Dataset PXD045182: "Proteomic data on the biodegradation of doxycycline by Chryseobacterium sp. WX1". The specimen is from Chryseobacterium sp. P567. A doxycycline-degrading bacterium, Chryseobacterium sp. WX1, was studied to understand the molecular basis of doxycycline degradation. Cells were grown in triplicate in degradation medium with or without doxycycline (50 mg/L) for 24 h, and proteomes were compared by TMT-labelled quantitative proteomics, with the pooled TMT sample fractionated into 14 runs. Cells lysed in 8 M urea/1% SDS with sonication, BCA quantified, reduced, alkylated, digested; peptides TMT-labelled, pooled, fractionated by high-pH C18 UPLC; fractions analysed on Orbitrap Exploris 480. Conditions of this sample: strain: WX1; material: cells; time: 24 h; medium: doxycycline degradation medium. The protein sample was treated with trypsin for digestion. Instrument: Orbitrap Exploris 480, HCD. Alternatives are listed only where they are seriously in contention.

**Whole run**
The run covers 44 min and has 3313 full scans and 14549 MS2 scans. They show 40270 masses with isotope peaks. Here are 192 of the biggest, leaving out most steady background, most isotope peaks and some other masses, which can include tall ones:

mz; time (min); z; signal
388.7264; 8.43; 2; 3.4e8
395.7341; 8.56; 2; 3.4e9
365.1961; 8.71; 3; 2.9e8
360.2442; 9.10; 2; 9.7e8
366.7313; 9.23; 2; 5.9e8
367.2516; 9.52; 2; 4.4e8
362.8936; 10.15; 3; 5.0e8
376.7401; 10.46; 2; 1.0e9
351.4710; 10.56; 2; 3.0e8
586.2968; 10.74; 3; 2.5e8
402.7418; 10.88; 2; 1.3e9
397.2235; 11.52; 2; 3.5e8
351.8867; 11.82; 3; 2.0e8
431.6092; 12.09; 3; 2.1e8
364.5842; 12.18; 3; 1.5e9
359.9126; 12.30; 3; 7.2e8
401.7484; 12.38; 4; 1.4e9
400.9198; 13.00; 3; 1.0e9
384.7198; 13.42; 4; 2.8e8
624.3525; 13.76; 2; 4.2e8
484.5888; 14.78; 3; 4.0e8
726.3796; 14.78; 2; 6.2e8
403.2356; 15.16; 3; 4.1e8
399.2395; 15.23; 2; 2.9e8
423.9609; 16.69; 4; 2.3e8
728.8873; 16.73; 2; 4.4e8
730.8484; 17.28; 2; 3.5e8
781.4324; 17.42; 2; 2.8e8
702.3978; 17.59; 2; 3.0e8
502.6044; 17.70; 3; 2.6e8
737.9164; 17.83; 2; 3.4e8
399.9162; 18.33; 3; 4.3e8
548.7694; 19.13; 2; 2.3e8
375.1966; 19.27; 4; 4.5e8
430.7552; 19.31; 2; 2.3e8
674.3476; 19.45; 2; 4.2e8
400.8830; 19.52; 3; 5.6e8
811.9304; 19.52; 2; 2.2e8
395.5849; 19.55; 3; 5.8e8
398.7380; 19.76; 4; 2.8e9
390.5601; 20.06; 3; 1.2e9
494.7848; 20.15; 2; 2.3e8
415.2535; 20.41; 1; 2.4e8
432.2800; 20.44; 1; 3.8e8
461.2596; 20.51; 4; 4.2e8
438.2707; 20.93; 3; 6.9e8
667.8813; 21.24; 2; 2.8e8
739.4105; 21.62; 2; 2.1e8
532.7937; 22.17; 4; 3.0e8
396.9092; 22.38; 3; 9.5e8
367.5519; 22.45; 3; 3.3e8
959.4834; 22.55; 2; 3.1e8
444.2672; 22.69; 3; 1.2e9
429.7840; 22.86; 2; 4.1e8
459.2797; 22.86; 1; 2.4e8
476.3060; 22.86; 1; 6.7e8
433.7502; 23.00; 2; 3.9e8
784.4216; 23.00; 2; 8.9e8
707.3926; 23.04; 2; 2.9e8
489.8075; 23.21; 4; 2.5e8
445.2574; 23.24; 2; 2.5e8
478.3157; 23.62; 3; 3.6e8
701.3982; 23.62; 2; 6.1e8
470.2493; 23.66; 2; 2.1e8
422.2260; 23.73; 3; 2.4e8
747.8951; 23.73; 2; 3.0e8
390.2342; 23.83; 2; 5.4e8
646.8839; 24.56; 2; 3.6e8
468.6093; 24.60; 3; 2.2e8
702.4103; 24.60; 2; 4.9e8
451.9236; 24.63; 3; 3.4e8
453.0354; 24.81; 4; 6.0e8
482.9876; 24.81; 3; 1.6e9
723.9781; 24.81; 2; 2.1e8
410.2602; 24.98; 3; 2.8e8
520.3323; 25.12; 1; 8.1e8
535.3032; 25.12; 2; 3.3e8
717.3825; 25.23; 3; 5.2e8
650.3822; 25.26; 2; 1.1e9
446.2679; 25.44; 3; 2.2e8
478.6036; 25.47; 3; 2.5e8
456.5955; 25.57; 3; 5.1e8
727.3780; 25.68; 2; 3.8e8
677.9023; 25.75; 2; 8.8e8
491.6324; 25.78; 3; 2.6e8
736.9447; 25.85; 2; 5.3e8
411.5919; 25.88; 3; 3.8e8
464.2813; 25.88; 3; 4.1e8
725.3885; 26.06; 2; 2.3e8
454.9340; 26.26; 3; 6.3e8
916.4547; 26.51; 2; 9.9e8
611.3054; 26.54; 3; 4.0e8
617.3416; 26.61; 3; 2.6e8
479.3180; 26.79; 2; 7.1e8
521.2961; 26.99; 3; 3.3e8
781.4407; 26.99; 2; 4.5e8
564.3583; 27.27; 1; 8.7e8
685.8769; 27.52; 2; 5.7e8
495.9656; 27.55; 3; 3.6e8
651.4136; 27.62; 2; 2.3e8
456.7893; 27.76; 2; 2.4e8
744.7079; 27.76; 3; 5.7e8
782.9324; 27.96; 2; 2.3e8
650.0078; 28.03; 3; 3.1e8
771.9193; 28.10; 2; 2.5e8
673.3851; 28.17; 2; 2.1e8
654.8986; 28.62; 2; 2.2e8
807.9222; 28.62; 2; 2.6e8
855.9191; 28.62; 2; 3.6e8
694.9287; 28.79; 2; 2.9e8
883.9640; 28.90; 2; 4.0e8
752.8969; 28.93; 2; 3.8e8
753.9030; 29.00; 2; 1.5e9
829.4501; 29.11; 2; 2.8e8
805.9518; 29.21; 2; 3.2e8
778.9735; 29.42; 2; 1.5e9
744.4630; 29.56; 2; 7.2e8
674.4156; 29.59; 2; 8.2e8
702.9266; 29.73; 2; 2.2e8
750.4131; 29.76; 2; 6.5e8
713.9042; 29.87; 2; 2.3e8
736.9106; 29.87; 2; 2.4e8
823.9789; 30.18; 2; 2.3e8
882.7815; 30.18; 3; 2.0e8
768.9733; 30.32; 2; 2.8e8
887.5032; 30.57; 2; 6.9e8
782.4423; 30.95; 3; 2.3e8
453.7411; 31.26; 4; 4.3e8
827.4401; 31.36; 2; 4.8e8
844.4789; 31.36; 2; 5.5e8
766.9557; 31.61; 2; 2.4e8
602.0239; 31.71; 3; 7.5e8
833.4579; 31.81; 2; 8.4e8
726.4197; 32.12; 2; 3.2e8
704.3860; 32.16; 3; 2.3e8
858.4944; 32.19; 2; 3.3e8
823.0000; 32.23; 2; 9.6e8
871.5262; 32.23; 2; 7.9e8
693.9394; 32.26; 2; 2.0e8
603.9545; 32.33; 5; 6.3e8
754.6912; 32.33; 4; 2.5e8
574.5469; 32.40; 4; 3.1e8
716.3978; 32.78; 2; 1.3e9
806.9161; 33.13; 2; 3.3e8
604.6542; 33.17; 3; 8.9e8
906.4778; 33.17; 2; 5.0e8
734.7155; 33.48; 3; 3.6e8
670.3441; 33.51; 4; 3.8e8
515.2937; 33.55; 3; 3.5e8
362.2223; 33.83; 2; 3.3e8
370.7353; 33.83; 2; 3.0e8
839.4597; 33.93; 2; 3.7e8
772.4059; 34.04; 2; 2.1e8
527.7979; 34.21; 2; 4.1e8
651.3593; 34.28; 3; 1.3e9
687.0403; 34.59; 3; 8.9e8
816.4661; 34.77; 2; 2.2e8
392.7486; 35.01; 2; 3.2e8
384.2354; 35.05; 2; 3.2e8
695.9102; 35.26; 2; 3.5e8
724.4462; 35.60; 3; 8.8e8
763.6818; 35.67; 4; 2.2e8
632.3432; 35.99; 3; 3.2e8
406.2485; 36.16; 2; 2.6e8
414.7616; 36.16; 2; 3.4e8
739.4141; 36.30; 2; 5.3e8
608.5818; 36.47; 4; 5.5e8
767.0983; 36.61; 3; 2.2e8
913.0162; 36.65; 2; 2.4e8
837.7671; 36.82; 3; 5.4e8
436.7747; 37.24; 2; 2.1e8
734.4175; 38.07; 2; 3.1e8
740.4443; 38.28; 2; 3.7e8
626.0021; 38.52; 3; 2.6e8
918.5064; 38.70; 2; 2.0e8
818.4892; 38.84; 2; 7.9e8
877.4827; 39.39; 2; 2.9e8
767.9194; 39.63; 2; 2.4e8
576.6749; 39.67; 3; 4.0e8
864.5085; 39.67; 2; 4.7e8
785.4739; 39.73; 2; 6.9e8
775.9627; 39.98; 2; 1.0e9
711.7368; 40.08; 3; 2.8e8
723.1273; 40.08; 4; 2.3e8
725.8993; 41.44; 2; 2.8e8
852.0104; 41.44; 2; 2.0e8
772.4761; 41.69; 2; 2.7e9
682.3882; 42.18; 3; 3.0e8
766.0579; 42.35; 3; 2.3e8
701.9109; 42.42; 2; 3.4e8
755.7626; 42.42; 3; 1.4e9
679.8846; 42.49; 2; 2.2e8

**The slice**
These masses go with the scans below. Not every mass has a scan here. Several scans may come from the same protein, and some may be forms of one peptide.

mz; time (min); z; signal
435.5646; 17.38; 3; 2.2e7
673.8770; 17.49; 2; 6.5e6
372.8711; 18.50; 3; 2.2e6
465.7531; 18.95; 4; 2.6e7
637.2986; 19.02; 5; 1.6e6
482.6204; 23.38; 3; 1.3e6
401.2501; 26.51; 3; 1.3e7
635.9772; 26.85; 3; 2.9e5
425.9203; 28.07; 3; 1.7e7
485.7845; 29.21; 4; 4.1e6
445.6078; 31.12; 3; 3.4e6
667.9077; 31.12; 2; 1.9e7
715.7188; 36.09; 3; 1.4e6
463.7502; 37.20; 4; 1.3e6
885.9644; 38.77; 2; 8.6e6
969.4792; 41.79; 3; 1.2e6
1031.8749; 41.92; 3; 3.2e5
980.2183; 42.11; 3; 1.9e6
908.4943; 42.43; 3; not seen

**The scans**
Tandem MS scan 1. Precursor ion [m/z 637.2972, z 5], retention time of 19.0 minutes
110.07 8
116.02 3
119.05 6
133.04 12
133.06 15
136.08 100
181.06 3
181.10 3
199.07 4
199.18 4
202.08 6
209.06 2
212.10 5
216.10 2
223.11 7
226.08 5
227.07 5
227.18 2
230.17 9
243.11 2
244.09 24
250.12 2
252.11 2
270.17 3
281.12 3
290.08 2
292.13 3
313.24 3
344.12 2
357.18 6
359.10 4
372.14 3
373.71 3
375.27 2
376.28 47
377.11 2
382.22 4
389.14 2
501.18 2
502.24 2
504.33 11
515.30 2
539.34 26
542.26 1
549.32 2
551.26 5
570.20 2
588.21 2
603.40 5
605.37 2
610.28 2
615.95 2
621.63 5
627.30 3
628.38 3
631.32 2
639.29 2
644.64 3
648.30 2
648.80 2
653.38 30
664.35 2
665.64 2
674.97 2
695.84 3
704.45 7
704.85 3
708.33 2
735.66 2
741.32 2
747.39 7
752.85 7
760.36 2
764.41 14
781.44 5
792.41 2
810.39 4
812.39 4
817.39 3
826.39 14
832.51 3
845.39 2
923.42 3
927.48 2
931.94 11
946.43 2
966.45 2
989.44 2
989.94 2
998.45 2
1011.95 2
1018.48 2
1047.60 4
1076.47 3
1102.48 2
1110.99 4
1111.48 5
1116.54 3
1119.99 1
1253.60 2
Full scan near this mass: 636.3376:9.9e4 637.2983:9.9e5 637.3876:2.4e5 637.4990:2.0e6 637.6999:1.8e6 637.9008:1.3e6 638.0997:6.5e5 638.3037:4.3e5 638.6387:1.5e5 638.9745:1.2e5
First choice: DQLVDHHTAVHHNFPNC[Carbamidomethyl]ESYQNYK[TMT6plex]
Reliability: near certain
From: Fe-S cluster assembly protein SufD (sufD, A0AAD1DYC4, Chryseobacterium indologenes)
Annotation: 136.08 immonium Y | 376.28 y1 | 653.38 y3 | 539.34 y2 | 244.09 b2 | 826.39 b14++ | 764.41 y4-NH3 | 133.04 immonium C(cam) | 931.94 b16++ | 230.17 tag ion | 110.07 immonium H | 752.85 b13++ | 357.18 b3 | 227.07 b2-NH3 | 1111.48 b19-NH3++ | 226.08 b2-H2O | 212.10 int PN | 781.44 y4 | 551.26 b14+++ | 621.63 b16+++ | 359.10 int C[Carbamidomethyl]ES-H2O | 1110.99 b19-H2O++ | 627.30 b11++ | 270.17 y2++ | 1116.54 b10 | 817.39 b14-H2O++ | 695.84 b12++ | 292.13 int YQ | 923.42 b16-NH3++ | 372.14 int PNC[Carbamidomethyl] | 1076.47 b18++ | 377.11 int C[Carbamidomethyl]ES | 1253.60 b11 | 708.33 b6 | 845.39 b7 | 674.97 b17+++ | 290.08 int C[Carbamidomethyl]E | 946.43 b8 | 501.18 int PNC[Carbamidomethyl]E | 216.10 a2 | 1011.95 b17++ | 588.21 int PNC[Carbamidomethyl]ES | 243.11 int QN | 252.11 int HN | 927.48 y5-NH3 | 502.24 b13+++ | 1119.99 b19++

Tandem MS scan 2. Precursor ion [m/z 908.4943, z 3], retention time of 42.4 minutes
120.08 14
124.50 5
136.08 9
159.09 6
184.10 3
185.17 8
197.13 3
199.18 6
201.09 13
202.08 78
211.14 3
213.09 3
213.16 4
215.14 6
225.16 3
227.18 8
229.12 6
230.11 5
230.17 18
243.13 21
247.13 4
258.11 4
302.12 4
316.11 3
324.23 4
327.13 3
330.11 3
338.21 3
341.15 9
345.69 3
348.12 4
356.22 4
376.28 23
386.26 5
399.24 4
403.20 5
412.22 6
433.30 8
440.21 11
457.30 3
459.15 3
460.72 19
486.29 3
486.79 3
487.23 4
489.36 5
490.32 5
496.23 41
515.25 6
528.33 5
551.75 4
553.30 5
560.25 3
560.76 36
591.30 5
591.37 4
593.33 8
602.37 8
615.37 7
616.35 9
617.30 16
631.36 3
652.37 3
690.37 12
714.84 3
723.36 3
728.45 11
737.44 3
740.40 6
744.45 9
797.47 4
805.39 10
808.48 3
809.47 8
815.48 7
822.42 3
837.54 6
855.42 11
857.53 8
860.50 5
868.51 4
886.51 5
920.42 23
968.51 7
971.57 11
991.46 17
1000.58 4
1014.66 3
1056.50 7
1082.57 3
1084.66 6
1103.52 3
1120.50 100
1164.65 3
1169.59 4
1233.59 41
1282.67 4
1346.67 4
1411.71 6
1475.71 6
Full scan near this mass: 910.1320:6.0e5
First choice: [TMT6plex]-SVAGSLIGGIAETQELLDFC[Carbamidomethyl]GK[TMT6plex]
Reliability: very likely
From: Hydroxyacid dehydrogenase (AOB46_06295, A0A0N0IX01, Chryseobacterium indologenes)
Annotation: 376.28 y1 | 230.17 tag ion | 120.08 immonium F | 855.42 y5 | 971.57 b9 | 744.45 b6 | 433.30 y2 | 593.33 y3 | 857.53 b7 | 968.51 y6 | 740.40 y4 | 1084.66 b10 | 631.36 b5

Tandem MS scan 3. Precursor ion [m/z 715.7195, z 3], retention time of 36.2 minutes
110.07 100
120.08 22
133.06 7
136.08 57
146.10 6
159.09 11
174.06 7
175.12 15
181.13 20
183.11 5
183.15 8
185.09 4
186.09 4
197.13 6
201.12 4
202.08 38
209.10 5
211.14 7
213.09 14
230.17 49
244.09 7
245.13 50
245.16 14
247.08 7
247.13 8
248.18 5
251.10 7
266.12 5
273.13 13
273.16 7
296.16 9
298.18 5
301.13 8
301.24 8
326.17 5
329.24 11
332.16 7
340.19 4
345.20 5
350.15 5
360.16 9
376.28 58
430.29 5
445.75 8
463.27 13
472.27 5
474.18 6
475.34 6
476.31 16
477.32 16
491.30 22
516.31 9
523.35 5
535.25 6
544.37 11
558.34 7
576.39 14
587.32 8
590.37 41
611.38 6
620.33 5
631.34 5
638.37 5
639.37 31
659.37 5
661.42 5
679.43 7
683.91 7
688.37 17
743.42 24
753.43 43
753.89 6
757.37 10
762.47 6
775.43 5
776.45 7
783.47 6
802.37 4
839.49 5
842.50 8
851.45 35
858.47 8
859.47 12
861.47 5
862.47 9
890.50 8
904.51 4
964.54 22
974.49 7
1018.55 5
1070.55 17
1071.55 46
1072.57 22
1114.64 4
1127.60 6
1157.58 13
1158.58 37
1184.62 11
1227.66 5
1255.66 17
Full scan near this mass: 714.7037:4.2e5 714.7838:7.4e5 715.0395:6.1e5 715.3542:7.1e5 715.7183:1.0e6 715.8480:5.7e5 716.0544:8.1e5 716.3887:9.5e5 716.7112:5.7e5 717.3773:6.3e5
First choice: [TMT6plex]-VFYPDLYGAHYVDK[TMT6plex]
Reliability: near certain
From: Alpha-amylase (SAMN05421785_102255, A0A1N7LIC0, Chryseobacterium gambrini)
Annotation: 110.07 immonium H | 376.28 y1 | 136.08 immonium Y | 230.17 tag ion | 753.43 y4 | 590.37 y3 | 851.45 b5 | 639.37 b3 | 964.54 b6 | 491.30 y2 | 120.08 immonium F | 1255.66 b9 | 476.31 b2 | 329.24 b1 | 1184.62 b8 | 445.75 y5++ | 890.50 y5 | 301.24 a1 | 753.89 y11++ | 1127.60 b7 | 611.38 a3 | 1227.66 a9 | 1018.55 y7 | 326.17 int PDL | 266.12 int GAH

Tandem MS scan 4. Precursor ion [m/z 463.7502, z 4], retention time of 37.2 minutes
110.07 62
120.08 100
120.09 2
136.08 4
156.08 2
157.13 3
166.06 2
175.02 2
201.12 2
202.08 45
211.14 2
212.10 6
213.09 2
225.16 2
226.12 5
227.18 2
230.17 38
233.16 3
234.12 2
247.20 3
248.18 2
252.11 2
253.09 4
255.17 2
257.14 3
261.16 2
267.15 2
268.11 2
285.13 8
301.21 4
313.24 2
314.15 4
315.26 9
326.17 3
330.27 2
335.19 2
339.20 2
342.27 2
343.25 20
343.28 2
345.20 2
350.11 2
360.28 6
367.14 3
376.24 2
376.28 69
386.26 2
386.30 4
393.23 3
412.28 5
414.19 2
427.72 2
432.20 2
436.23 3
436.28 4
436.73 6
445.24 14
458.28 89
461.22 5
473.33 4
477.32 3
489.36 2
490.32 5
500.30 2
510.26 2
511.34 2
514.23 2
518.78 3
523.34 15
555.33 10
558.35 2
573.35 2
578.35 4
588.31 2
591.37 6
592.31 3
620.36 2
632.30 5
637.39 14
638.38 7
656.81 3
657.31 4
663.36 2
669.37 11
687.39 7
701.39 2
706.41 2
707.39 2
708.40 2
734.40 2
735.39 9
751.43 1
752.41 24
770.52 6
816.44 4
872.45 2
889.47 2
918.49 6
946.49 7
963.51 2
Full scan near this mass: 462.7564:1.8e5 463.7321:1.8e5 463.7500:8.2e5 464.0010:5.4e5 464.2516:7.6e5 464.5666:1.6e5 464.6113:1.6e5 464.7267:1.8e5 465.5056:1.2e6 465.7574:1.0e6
First choice: [TMT6plex]-LDPNFFHN[Deamidated]NFK[TMT6plex]
Reliability: very likely
From: TlpA family protein disulfide reductase (EU348_21990, A0A411DTH9, Chryseobacterium indologenes)
Annotation: 120.08 immonium F | 458.28 b2 | 376.28 y1 | 110.07 immonium H | 230.17 tag ion | 752.41 y4 | 343.25 b1 | 523.34 y2 | 637.39 y3 | 445.24 y5++ | 669.37 b4 | 555.33 b3 | 315.26 a1 | 735.39 y4-NH3 | 285.13 int FH | 946.49 b6-NH3 | 436.73 y5-NH3++ | 212.10 int PN | 253.09 int HN[Deamidated] | 816.44 b5 | 657.31 b9-NH3++ isotope | 257.14 int FH-CO | 592.31 y7++ | 656.81 b9-NH3++ | 367.14 int HN[Deamidated]N | 518.78 y6++ | 432.20 int FFH | 734.40 y4-H2O | 620.36 y3-NH3 | 872.45 y5-NH3 | 213.09 int DP | 889.47 y5 | 510.26 y6-NH3++ | 963.51 b6

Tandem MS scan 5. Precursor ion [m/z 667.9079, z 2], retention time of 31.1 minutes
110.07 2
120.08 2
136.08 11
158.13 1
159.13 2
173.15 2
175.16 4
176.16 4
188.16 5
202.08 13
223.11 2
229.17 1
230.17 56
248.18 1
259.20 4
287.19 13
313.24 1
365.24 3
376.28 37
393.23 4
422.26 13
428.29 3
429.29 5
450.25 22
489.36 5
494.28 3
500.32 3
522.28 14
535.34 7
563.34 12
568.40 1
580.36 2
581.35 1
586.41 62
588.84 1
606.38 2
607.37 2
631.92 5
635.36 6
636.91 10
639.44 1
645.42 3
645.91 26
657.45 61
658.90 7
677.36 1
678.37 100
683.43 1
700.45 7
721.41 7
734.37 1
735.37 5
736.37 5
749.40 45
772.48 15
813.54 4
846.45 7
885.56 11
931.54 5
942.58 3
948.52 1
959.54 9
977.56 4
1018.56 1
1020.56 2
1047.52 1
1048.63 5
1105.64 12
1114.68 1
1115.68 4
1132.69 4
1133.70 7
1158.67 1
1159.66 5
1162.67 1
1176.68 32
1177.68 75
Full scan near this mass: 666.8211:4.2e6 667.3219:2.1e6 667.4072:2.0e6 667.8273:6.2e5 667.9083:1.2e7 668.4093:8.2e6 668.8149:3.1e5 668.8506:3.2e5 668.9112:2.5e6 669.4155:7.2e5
First choice: [TMT6plex]-GYLDAPLK[TMT6plex]
Reliability: near certain
From: Histidine kinase (EU348_18575, A0A411DRS0, Chryseobacterium indologenes)
Annotation: 678.37 b4 | 586.41 y3 | 657.45 y4 | 230.17 tag ion | 749.40 b5 | 376.28 y1 | 450.25 b2 | 772.48 y5 | 422.26 a2 | 287.19 b1 | 563.34 b3 | 136.08 immonium Y | 885.56 y6 | 959.54 b7 | 721.41 a5 | 535.34 a3 | 846.45 b6 | 658.90 p-H2O++ | 931.54 a7 | 489.36 y2 | 1048.63 y7 | 259.20 a1 | 639.44 y4-H2O | 568.40 y3-H2O

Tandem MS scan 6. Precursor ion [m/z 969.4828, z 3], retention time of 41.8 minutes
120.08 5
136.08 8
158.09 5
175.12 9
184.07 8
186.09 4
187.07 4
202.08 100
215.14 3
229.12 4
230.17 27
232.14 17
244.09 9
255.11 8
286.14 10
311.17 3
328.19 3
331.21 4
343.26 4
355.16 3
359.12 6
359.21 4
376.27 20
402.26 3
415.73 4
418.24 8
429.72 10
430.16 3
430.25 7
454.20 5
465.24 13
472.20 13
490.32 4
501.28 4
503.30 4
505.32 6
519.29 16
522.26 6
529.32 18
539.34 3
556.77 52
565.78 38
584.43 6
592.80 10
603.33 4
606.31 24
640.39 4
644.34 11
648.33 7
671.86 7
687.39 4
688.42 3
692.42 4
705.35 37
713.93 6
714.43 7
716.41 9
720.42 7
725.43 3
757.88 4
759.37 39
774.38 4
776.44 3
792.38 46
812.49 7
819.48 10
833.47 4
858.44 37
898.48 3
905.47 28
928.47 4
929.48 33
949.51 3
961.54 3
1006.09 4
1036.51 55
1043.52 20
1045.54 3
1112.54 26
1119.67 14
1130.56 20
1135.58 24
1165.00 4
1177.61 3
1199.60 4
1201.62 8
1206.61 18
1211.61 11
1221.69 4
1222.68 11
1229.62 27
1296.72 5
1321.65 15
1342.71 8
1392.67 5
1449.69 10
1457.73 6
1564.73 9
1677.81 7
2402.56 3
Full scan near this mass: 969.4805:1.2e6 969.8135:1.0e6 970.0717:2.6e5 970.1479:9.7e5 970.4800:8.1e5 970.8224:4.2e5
First choice: [TMT6plex]-AEVN[Deamidated]DVANSVLDGADAVMLSGETSVGR
Reliability: near certain
From: Pyruvate kinase (pyk, A0A411DI40, Chryseobacterium indologenes)
Annotation: 1036.51 y10 | 792.38 y8 | 759.37 b5 | 858.44 b6 | 705.35 y7 | 929.48 b7 | 905.47 y9 | 230.17 tag ion | 1229.62 b10 | 1112.54 b9-H2O | 1135.58 y11 | 1043.52 b8 | 1130.56 b9 | 1206.61 y12 | 529.32 b3 | 232.14 y2 | 519.29 y5 | 1321.65 y13 | 1211.61 b10-H2O | 644.34 b4 | 1449.69 y15 | 286.14 int DVA | 244.09 int DGA | 1564.73 y16 | 175.12 y1 | 418.24 y4 | 1342.71 b11 | 1201.62 a10 | 1677.81 y17 | 648.33 y6 | 430.25 b2 | 1457.73 b12 | 359.12 int DGAD | 158.09 y1-NH3 | 1392.67 y14 | 229.12 int EV | 501.28 y5-H2O | 774.38 y8-H2O | 186.09 int AN | 187.07 int AD | 328.19 int VLD | 402.26 a2

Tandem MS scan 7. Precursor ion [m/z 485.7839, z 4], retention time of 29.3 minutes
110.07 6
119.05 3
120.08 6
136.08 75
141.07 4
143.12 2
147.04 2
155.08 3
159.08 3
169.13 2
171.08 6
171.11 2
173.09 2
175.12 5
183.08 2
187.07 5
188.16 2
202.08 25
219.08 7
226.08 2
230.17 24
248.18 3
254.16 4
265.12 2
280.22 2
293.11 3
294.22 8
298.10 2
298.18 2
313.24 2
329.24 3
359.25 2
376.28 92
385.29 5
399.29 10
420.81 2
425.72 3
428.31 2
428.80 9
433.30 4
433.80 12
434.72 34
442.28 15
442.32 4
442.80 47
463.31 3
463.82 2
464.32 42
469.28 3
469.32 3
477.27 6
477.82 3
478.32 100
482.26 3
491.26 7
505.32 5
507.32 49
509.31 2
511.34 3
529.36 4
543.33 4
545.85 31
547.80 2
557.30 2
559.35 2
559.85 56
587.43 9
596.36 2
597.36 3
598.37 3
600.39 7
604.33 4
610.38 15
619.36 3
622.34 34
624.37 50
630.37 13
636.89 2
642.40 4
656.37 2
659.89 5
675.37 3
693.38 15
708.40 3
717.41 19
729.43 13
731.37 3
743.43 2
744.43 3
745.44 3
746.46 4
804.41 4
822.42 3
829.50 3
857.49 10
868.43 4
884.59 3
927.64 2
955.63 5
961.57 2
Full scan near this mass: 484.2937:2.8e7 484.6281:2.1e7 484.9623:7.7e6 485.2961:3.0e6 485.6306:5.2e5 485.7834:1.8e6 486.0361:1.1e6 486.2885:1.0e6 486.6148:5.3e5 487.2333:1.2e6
First choice: [TMT6plex]-K[TMT6plex]PLSAYEADMK[TMT6plex]
Reliability: near certain
From: Amino acid permease (EG352_00320, A0A1Z3VYJ2, Chryseobacterium indologenes)
Annotation: 478.32 b5++ | 376.28 y1 | 136.08 immonium Y | 559.85 b6++ | 624.37 b7++ | 507.32 y2 | 442.80 b4++ | 622.34 y3 | 230.17 tag ion | 717.41 b9++ | 693.38 y4 | 433.80 b4-H2O++ | 399.29 b3++ | 587.43 b1 | 294.22 b1++ | 659.89 b8++ | 955.63 b5 | 187.07 int AD | 254.16 y2++ | 141.07 int SA-H2O | 804.41 y5-H2O | 604.33 y3-H2O | 469.32 b5-H2O++ | 159.08 int SA | 708.40 b9-H2O++ | 822.42 y5 | 293.11 int YE | 675.37 y4-H2O | 884.59 b4 | 298.18 int PLS | 265.12 int YE-CO | 927.64 a5 | 359.25 y1-NH3

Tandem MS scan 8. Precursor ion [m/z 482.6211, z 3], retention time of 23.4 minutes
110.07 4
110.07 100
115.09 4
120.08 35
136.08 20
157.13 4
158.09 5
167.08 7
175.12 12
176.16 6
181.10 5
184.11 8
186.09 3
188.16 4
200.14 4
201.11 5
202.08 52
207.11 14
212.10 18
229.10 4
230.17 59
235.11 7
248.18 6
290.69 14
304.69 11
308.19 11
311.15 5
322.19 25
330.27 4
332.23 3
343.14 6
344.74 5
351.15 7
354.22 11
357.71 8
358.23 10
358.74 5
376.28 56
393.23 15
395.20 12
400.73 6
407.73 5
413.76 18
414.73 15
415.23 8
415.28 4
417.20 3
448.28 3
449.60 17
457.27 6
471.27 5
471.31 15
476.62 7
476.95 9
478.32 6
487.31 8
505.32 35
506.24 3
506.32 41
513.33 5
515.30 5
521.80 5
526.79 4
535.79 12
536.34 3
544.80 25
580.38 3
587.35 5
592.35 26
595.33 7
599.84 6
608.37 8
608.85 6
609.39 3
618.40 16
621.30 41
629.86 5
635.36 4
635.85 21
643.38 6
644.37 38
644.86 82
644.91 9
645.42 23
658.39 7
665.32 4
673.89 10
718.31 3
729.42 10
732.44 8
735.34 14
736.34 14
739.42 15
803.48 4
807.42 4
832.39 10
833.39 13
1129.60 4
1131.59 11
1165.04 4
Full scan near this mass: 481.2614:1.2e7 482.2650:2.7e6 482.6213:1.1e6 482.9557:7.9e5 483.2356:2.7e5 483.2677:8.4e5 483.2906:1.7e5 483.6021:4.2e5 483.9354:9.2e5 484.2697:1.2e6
First choice: [TMT6plex]-YIHANLEK[TMT6plex]
Reliability: near certain
From: AraC family transcriptional regulator (EU348_07610, A0A411DLB8, Chryseobacterium indologenes)
Annotation: 110.07 immonium H | 230.17 tag ion | 376.28 y1 | 506.32 b2 | 505.32 y2 | 322.19 b3++ | 136.08 immonium Y | 618.40 y3 | 393.23 b1 | 414.73 b5++ | 535.79 b7++ | 476.95 p-NH3+++ | 487.31 y2-H2O | 732.44 y4 | 357.71 b4++ | 476.62 p-H2O+++ | 643.38 b3 | 478.32 a2 | 471.27 b6++ | 526.79 b7-H2O++ | 803.48 y5

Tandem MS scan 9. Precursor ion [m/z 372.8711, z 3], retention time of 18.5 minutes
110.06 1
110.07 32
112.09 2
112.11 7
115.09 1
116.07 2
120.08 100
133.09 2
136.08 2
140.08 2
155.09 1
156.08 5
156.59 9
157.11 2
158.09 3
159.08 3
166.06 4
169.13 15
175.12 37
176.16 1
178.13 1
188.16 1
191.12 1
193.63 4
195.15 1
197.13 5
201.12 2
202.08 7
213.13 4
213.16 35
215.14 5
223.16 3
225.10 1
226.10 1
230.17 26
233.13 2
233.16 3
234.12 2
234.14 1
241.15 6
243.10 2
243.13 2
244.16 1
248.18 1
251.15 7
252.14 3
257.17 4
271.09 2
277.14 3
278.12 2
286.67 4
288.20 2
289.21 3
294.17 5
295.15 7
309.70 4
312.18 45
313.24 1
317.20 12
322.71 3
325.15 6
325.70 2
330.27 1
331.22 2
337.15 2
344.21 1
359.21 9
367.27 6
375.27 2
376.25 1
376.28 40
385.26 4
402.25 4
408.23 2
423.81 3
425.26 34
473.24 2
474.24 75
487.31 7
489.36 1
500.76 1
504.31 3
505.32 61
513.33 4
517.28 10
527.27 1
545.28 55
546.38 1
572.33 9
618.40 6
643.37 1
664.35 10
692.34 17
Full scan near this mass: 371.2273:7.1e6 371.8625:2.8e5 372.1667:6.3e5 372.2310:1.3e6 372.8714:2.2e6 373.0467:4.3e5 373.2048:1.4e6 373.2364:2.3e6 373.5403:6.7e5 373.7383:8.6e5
First choice: [TMT6plex]-EDAFIHR
Reliability: near certain
From: DEAD/DEAH box helicase (EU348_08635, A0A411DLK8, Chryseobacterium indologenes)
Annotation: 120.08 immonium F | 474.24 b2 | 545.28 b3 | 312.18 y2 | 175.12 y1 | 425.26 y3 | 110.07 immonium H | 230.17 tag ion | 692.34 b4 | 664.35 a4 | 517.28 a3 | 359.21 b1 | 572.33 y4 | 156.59 y2++ | 251.15 int IH | 295.15 y2-NH3 | 294.17 y2-H2O | 213.13 y3++ | 286.67 y4++ | 223.16 int IH-CO | 158.09 y1-NH3 | 408.23 y3-NH3 | 157.11 y1-H2O | 331.22 a1 | 112.09 immonium R-NH3 | 527.27 b3-H2O | 643.37 y5

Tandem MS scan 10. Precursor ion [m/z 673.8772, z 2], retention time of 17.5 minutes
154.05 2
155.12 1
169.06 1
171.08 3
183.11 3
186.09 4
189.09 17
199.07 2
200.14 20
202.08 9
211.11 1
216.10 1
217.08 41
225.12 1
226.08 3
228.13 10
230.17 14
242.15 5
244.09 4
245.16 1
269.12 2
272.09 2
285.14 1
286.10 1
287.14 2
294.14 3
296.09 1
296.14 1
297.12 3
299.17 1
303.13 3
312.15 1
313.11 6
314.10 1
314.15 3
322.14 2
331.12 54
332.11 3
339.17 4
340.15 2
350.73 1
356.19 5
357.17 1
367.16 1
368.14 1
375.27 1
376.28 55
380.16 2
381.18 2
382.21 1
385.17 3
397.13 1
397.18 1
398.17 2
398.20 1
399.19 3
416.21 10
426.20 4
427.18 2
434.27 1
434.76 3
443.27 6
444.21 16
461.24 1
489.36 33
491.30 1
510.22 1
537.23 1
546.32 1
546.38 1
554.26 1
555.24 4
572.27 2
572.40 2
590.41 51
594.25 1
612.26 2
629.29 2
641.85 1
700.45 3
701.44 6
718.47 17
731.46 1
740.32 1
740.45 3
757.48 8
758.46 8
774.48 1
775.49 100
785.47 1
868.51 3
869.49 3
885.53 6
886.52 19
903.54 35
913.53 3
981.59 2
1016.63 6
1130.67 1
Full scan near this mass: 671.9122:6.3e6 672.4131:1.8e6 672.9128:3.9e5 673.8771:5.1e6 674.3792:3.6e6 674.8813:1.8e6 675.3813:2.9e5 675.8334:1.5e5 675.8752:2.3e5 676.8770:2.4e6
First choice: SENLQGQTLK[TMT6plex]
Reliability: near certain
From: SPFH domain-containing protein (EG352_02365, A0A5R9PM51, Chryseobacterium indologenes)
Annotation: 775.49 y5 | 376.28 y1 | 331.12 b3 | 590.41 y3 | 217.08 b2 | 903.54 y6 | 489.36 y2 | 200.14 int NL-CO | 886.52 y6-NH3 | 718.47 y4 | 189.09 a2 | 444.21 b4 | 230.17 tag ion | 416.21 a4 | 228.13 int NL | 758.46 y5-NH3 | 757.48 y5-H2O | 885.53 y6-H2O | 701.44 y4-NH3 | 1016.63 y7 | 313.11 b3-H2O | 443.27 y6-H2O++ | 356.19 int NLQ | 242.15 int LQ | 555.24 b5-NH3 | 186.09 int QG | 339.17 int ENL-H2O | 244.09 int EN | 426.20 b4-H2O | 303.13 a3 | 700.45 y4-H2O | 226.08 int EN-H2O | 314.15 int QGQ | 199.07 b2-H2O | 572.40 y3-H2O | 427.18 b4-NH3 | 612.26 b6-NH3 | 629.29 b6 | 287.14 int GQT | 269.12 int GQT-H2O | 572.27 b5 | 299.17 int LQG | 1130.67 y8 | 357.17 int ENL | 216.10 int EN-CO | 554.26 b5-H2O | 314.10 b3-NH3 | 740.32 b7-NH3

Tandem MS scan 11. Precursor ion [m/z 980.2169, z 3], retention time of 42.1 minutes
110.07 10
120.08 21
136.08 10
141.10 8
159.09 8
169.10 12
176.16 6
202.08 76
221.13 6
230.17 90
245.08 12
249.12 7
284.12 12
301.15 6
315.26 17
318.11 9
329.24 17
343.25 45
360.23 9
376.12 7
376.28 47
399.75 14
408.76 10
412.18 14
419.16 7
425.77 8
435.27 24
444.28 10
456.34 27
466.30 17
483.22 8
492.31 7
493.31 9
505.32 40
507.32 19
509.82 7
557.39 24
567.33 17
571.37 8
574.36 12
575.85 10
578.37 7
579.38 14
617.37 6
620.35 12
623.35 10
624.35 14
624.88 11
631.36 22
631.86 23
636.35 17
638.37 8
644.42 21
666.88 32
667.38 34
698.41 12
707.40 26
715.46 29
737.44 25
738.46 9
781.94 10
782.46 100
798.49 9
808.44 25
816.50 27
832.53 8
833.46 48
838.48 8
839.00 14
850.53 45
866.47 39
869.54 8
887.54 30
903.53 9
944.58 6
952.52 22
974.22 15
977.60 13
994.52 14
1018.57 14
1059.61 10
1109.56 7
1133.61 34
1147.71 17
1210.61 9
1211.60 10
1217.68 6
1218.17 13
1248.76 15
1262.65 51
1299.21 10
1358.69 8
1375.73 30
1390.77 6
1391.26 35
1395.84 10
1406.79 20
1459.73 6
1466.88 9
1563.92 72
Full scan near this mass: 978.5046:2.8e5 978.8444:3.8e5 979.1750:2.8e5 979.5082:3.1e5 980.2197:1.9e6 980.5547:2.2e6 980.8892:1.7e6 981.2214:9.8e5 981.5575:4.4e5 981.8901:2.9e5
First choice: [TMT6plex]-ILTSATAMDEIPAFTGLK[TMT6plex]DEK[TMT6plex]
Reliability: near certain
From: DEAD/DEAH box helicase (EU348_08635, A0A411DLK8, Chryseobacterium indologenes)
Annotation: 782.46 y10++ | 230.17 tag ion | 1563.92 y10 | 1262.65 b10 | 376.28 y1 | 343.25 b1 | 505.32 y2 | 1133.61 b9 | 887.54 b7 | 1375.73 b11 | 715.46 b5 | 456.34 b2 | 816.50 b6 | 557.39 b3 | 644.42 b4 | 120.08 immonium F | 315.26 a1 | 1147.71 y6 | 1248.76 y7 | 974.22 p-H2O+++ | 839.00 y11++ | 977.60 y4 | 1218.17 b19++ isotope | 245.08 int DE | 698.41 y8++ | 169.10 int PA | 574.36 y6++ | 620.35 y3 | 624.88 y7++ | 318.11 int AMD | 903.53 y12++ | 798.49 b6-H2O | 869.54 b7-H2O | 141.10 int PA-CO | 376.12 int MDE | 419.16 int TAMD | 249.12 int FT | 1217.68 b19++ | 221.13 int FT-CO

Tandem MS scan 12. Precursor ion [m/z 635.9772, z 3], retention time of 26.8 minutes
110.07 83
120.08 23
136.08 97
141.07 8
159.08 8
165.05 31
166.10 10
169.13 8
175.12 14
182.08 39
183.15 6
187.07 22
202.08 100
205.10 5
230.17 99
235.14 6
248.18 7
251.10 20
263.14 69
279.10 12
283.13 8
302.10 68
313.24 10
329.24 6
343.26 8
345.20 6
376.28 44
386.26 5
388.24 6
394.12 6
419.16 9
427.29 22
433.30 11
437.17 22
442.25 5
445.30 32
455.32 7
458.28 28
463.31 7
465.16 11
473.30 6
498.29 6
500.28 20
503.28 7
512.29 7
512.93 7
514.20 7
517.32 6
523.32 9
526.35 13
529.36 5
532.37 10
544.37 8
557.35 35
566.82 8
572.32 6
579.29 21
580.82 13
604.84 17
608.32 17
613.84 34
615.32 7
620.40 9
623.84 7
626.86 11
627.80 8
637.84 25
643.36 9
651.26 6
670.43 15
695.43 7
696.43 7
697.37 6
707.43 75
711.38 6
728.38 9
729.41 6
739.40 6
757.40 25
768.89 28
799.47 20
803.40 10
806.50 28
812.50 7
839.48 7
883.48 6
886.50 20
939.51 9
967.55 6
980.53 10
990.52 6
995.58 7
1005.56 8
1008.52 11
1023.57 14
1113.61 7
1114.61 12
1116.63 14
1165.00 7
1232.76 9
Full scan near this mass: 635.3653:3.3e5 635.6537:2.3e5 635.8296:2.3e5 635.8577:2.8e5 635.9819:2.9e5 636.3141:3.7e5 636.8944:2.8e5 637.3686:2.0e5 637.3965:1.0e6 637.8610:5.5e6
First choice: [TMT6plex]-VEVIESHHNFDSTY
Reliability: near certain
From: Fe-S cluster assembly protein SufD (sufD, A0AAD1DYC4, Chryseobacterium indologenes)
Annotation: 230.17 tag ion | 136.08 immonium Y | 110.07 immonium H | 182.08 y1 | 557.35 b3 | 458.28 b2 | 768.89 b11++ | 637.84 b9++ | 120.08 immonium F | 886.50 b6 | 799.47 b5 | 670.43 b4 | 1023.57 b7 | 580.82 b8++ | 803.40 b12-H2O++ | 1005.56 b7-H2O | 283.13 y2 | 995.58 a7 | 514.20 int HNFD | 503.28 b7-H2O++ | 512.29 b7++ | 711.38 b10++ | 329.24 b1 | 529.36 a3

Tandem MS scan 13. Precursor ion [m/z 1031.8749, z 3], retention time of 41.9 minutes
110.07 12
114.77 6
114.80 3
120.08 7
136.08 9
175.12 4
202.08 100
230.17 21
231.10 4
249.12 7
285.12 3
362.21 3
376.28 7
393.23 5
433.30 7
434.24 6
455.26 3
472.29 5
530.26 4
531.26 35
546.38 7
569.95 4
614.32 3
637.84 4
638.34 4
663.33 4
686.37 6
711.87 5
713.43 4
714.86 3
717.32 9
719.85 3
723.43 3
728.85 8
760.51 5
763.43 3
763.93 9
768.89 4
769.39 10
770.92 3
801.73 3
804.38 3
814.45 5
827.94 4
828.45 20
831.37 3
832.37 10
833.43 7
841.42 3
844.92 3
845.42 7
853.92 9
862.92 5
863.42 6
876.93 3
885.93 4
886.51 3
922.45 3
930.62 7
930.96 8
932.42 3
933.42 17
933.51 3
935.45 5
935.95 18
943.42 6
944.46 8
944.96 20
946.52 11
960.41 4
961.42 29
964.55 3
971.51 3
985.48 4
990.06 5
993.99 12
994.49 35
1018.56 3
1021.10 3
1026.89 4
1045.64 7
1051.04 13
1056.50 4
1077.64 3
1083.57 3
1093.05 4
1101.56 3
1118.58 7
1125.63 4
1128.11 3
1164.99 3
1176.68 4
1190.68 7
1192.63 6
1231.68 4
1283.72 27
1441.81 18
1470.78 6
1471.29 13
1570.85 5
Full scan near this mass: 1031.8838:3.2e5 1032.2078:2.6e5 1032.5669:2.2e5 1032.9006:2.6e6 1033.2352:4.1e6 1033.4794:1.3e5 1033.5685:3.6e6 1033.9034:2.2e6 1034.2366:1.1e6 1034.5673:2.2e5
First choice: [TMT6plex]-NNLDFIHN[Deamidated]GSNINSFMN[Deamidated]GITIIGK[TMT6plex]
Reliability: likely
Alternative assignments: [TMT6plex]-NNLDFIHNGSN[Deamidated]INSFMN[Deamidated]GITIIGK[TMT6plex] - long shot
From: Fe-S cluster assembly protein SufD (sufD, A0AAD1DYC4, Chryseobacterium indologenes)
Annotation (top candidate): 230.17 tag ion | 110.07 immonium H | 946.52 b6 | 728.85 b11++ | 833.43 b5 | 120.08 immonium F | 376.28 y1 | 930.62 y7 | 433.30 y2 | 546.38 y3 | 1045.64 y8 | 686.37 b4 | 760.51 y5 | 1176.68 y9 | 885.93 b14++ | 876.93 b14-H2O++ | 719.85 b11-H2O++

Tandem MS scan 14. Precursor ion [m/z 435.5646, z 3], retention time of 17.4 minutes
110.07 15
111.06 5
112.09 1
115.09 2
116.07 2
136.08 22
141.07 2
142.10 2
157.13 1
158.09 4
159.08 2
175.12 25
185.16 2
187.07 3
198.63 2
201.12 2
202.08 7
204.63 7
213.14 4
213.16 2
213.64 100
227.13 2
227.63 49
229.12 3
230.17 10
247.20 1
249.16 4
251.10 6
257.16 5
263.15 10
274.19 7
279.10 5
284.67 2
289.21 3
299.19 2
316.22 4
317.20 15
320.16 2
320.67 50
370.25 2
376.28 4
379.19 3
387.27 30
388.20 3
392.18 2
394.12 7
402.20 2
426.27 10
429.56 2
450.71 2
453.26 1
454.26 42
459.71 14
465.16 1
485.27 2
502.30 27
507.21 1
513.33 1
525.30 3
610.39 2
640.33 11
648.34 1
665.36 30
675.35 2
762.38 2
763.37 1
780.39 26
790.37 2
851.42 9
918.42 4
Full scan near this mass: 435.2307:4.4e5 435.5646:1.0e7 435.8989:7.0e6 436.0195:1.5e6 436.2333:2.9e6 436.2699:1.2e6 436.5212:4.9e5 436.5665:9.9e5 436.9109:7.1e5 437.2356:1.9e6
First choice: [TMT6plex]-SHADYDLVR
Reliability: near certain
From: Pyruvate kinase (pyk, A0A411DI40, Chryseobacterium indologenes)
Annotation: 320.67 b4++ | 227.63 b2++ | 454.26 b2 | 665.36 y5 | 387.27 y3 | 502.30 y4 | 780.39 y6 | 175.12 y1 | 136.08 immonium Y | 317.20 b1 | 110.07 immonium H | 459.71 b6++ | 640.33 b4 | 426.27 a2 | 230.17 tag ion | 263.15 b3++ | 851.42 y7 | 274.19 y2 | 394.12 int DYD | 251.10 int DY-CO | 257.16 y2-NH3 | 279.10 int DY | 158.09 y1-NH3 | 918.42 b6 | 525.30 b3 | 289.21 a1 | 229.12 int DL | 187.07 int AD | 392.18 int YDL | 159.08 int AD-CO | 370.25 y3-NH3 | 450.71 b6-H2O++ | 201.12 int DL-CO | 485.27 y4-NH3 | 429.56 p-H2O+++ | 762.38 y6-H2O | 213.16 int LV | 402.20 b5++ | 185.16 int LV-CO | 112.09 immonium R-NH3 | 763.37 y6-NH3 | 465.16 int ADYD | 507.21 int DYDL | 648.34 y5-NH3

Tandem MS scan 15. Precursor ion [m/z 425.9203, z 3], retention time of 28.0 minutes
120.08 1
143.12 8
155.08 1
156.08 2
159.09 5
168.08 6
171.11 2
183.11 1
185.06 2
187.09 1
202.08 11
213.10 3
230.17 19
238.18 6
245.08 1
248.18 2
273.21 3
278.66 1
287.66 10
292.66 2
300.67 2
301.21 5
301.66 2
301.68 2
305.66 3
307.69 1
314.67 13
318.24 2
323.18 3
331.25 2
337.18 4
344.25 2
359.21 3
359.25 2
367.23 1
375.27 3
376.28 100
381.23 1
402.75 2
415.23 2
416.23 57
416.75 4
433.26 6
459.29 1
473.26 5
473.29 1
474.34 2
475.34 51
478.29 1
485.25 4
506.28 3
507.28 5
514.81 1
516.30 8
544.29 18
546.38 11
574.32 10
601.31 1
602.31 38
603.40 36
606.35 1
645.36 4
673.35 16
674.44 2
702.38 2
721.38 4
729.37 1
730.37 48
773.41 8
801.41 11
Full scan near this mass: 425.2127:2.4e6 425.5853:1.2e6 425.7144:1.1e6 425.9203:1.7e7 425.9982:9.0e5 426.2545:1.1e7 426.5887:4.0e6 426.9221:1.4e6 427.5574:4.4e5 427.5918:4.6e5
First choice: [TMT6plex]-ADWAGAVK[TMT6plex]
Reliability: near certain
From: TlpA family protein disulfide reductase (EU348_21990, A0A411DTH9, Chryseobacterium indologenes)
Annotation: 376.28 y1 | 416.23 b2 | 475.34 y2 | 730.37 b5 | 602.31 b3 | 603.40 y4 | 230.17 tag ion | 673.35 b4 | 546.38 y3 | 801.41 b6 | 574.32 a3 | 143.12 int AV-CO | 773.41 a6 | 238.18 y2++ | 159.09 immonium W | 301.21 b1 | 645.36 a4 | 273.21 a1 | 702.38 a5 | 359.25 y1-NH3 | 171.11 int AV | 674.44 y5

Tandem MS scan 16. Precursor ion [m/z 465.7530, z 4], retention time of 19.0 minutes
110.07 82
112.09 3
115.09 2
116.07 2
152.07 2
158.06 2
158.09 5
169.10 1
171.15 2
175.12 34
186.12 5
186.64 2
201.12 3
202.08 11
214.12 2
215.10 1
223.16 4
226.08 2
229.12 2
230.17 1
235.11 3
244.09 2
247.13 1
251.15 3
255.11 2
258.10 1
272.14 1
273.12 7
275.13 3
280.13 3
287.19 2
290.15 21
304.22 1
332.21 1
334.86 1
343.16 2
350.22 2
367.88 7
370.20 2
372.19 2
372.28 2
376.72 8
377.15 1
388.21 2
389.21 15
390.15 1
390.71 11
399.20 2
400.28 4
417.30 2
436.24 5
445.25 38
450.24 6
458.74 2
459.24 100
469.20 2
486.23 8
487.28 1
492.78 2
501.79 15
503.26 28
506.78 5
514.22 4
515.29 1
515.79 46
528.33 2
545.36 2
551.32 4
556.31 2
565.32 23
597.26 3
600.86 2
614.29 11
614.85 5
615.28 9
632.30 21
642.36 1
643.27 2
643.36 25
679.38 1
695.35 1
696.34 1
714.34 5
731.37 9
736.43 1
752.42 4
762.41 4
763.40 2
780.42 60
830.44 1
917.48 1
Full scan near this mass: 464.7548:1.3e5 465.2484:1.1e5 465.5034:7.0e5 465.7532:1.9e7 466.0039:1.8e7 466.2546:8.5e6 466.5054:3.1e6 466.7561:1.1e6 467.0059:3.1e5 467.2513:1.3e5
First choice: [TMT6plex]-GIQDHHIVVENVDR
Reliability: near certain
From: NADH-quinone oxidoreductase subunit J (EU348_14165, A0A411DPJ2, Chryseobacterium indologenes)
Annotation: 459.24 b6++ | 110.07 immonium H | 780.42 b5 | 515.79 b7++ | 175.12 y1 | 503.26 y4 | 643.36 b4 | 565.32 b8++ | 632.30 y5 | 290.15 y2 | 389.21 y3 | 390.71 b5++ | 614.29 y5-H2O | 615.28 y5-NH3 | 731.37 y6 | 486.23 y4-NH3 | 273.12 y2-NH3 | 450.24 b6-H2O++ | 614.85 b9++ | 506.78 b7-H2O++ | 158.09 y1-NH3 | 714.34 y6-NH3 | 186.12 int NV-CO | 752.42 a5 | 762.41 b5-H2O | 400.28 b2 | 223.16 int HI-CO | 275.13 int HH | 112.09 immonium R-NH3 | 201.12 int VE-CO | 251.15 int HI | 528.33 b3 | 556.31 b8-H2O++ | 287.19 b1 | 244.09 int QD | 229.12 int VE | 372.28 a2 | 388.21 int HHI | 350.22 int HIV | 343.16 int VEN | 214.12 int NV | 372.19 y3-NH3 | 247.13 int HH-CO | 917.48 b6 | 230.17 tag ion | 679.38 b10++ | 487.28 int HHIV | 272.14 y2-H2O | 830.44 y7 | 215.10 int VD | 390.15 int DHH

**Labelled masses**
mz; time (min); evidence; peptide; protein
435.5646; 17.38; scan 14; [TMT6plex]-SHADYDLVR; pyk
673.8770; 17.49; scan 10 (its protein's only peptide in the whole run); SENLQGQTLK[TMT6plex]; SPFH domain-containing protein (A0A5R9PM51) (rests on one peptide)
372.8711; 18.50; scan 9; [TMT6plex]-EDAFIHR; DEAD/DEAH box helicase (A0A411DLK8)
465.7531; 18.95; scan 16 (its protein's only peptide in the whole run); [TMT6plex]-GIQDHHIVVENVDR; NADH-quinone oxidoreductase subunit J (A0A411DPJ2) (rests on one peptide)
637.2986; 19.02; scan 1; DQLVDHHTAVHHNFPNC[Carbamidomethyl]ESYQNYK[TMT6plex]; sufD
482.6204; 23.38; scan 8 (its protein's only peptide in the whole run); [TMT6plex]-YIHANLEK[TMT6plex]; AraC family transcriptional regulator (A0A411DLB8) (rests on one peptide)
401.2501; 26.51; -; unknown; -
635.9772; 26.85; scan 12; [TMT6plex]-VEVIESHHNFDSTY; sufD
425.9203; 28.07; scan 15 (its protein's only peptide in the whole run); [TMT6plex]-ADWAGAVK[TMT6plex]; TlpA family protein disulfide reductase (A0A411DTH9) (rests on one peptide)
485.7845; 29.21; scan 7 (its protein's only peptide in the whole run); [TMT6plex]-K[TMT6plex]PLSAYEADMK[TMT6plex]; Amino acid permease (A0A1Z3VYJ2) (rests on one peptide)
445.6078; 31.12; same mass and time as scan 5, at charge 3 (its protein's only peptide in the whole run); [TMT6plex]-GYLDAPLK[TMT6plex]; Histidine kinase (A0A411DRS0) (rests on one peptide)
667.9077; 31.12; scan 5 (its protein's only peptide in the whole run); [TMT6plex]-GYLDAPLK[TMT6plex]; Histidine kinase (A0A411DRS0) (rests on one peptide)
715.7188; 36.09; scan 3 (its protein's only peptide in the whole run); [TMT6plex]-VFYPDLYGAHYVDK[TMT6plex]; Alpha-amylase (A0A1N7LIC0) (rests on one peptide)
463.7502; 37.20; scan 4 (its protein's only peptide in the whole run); [TMT6plex]-LDPNFFHN[Deamidated]NFK[TMT6plex]; TlpA family protein disulfide reductase (A0A411DTH9) (rests on one peptide)
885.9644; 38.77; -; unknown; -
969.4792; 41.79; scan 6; [TMT6plex]-AEVN[Deamidated]DVANSVLDGADAVMLSGETSVGR; pyk
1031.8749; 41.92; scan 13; [TMT6plex]-NNLDFIHN[Deamidated]GSNINSFMN[Deamidated]GITIIGK[TMT6plex] (site uncertain); sufD
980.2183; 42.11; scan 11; [TMT6plex]-ILTSATAMDEIPAFTGLK[TMT6plex]DEK[TMT6plex]; DEAD/DEAH box helicase (A0A411DLK8)
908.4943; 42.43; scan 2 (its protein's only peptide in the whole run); [TMT6plex]-SVAGSLIGGIAETQELLDFC[Carbamidomethyl]GK[TMT6plex]; Hydroxyacid dehydrogenase (A0A0N0IX01) (rests on one peptide)

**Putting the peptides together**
- Scans 1, 12 and 13: 3 peptides of Fe-S cluster assembly protein SufD (sufD, A0AAD1DYC4, Chryseobacterium indologenes). These scans cover residues 194-207 and 266-313 of its 435 residues.
- Scans 4 and 15: 2 peptides of TlpA family protein disulfide reductase (EU348_21990, A0A411DTH9, Chryseobacterium indologenes). These scans cover residues 110-117 and 137-147 of its 186 residues.
- Scans 6 and 14: 2 peptides of Pyruvate kinase (pyk, A0A411DI40, Chryseobacterium indologenes). These scans cover residues 40-48 and 297-323 of its 481 residues.
- Scans 9 and 11: 2 peptides of DEAD/DEAH box helicase (EU348_08635, A0A411DLK8, Chryseobacterium indologenes). These scans cover residues 167-187 and 307-313 of its 435 residues.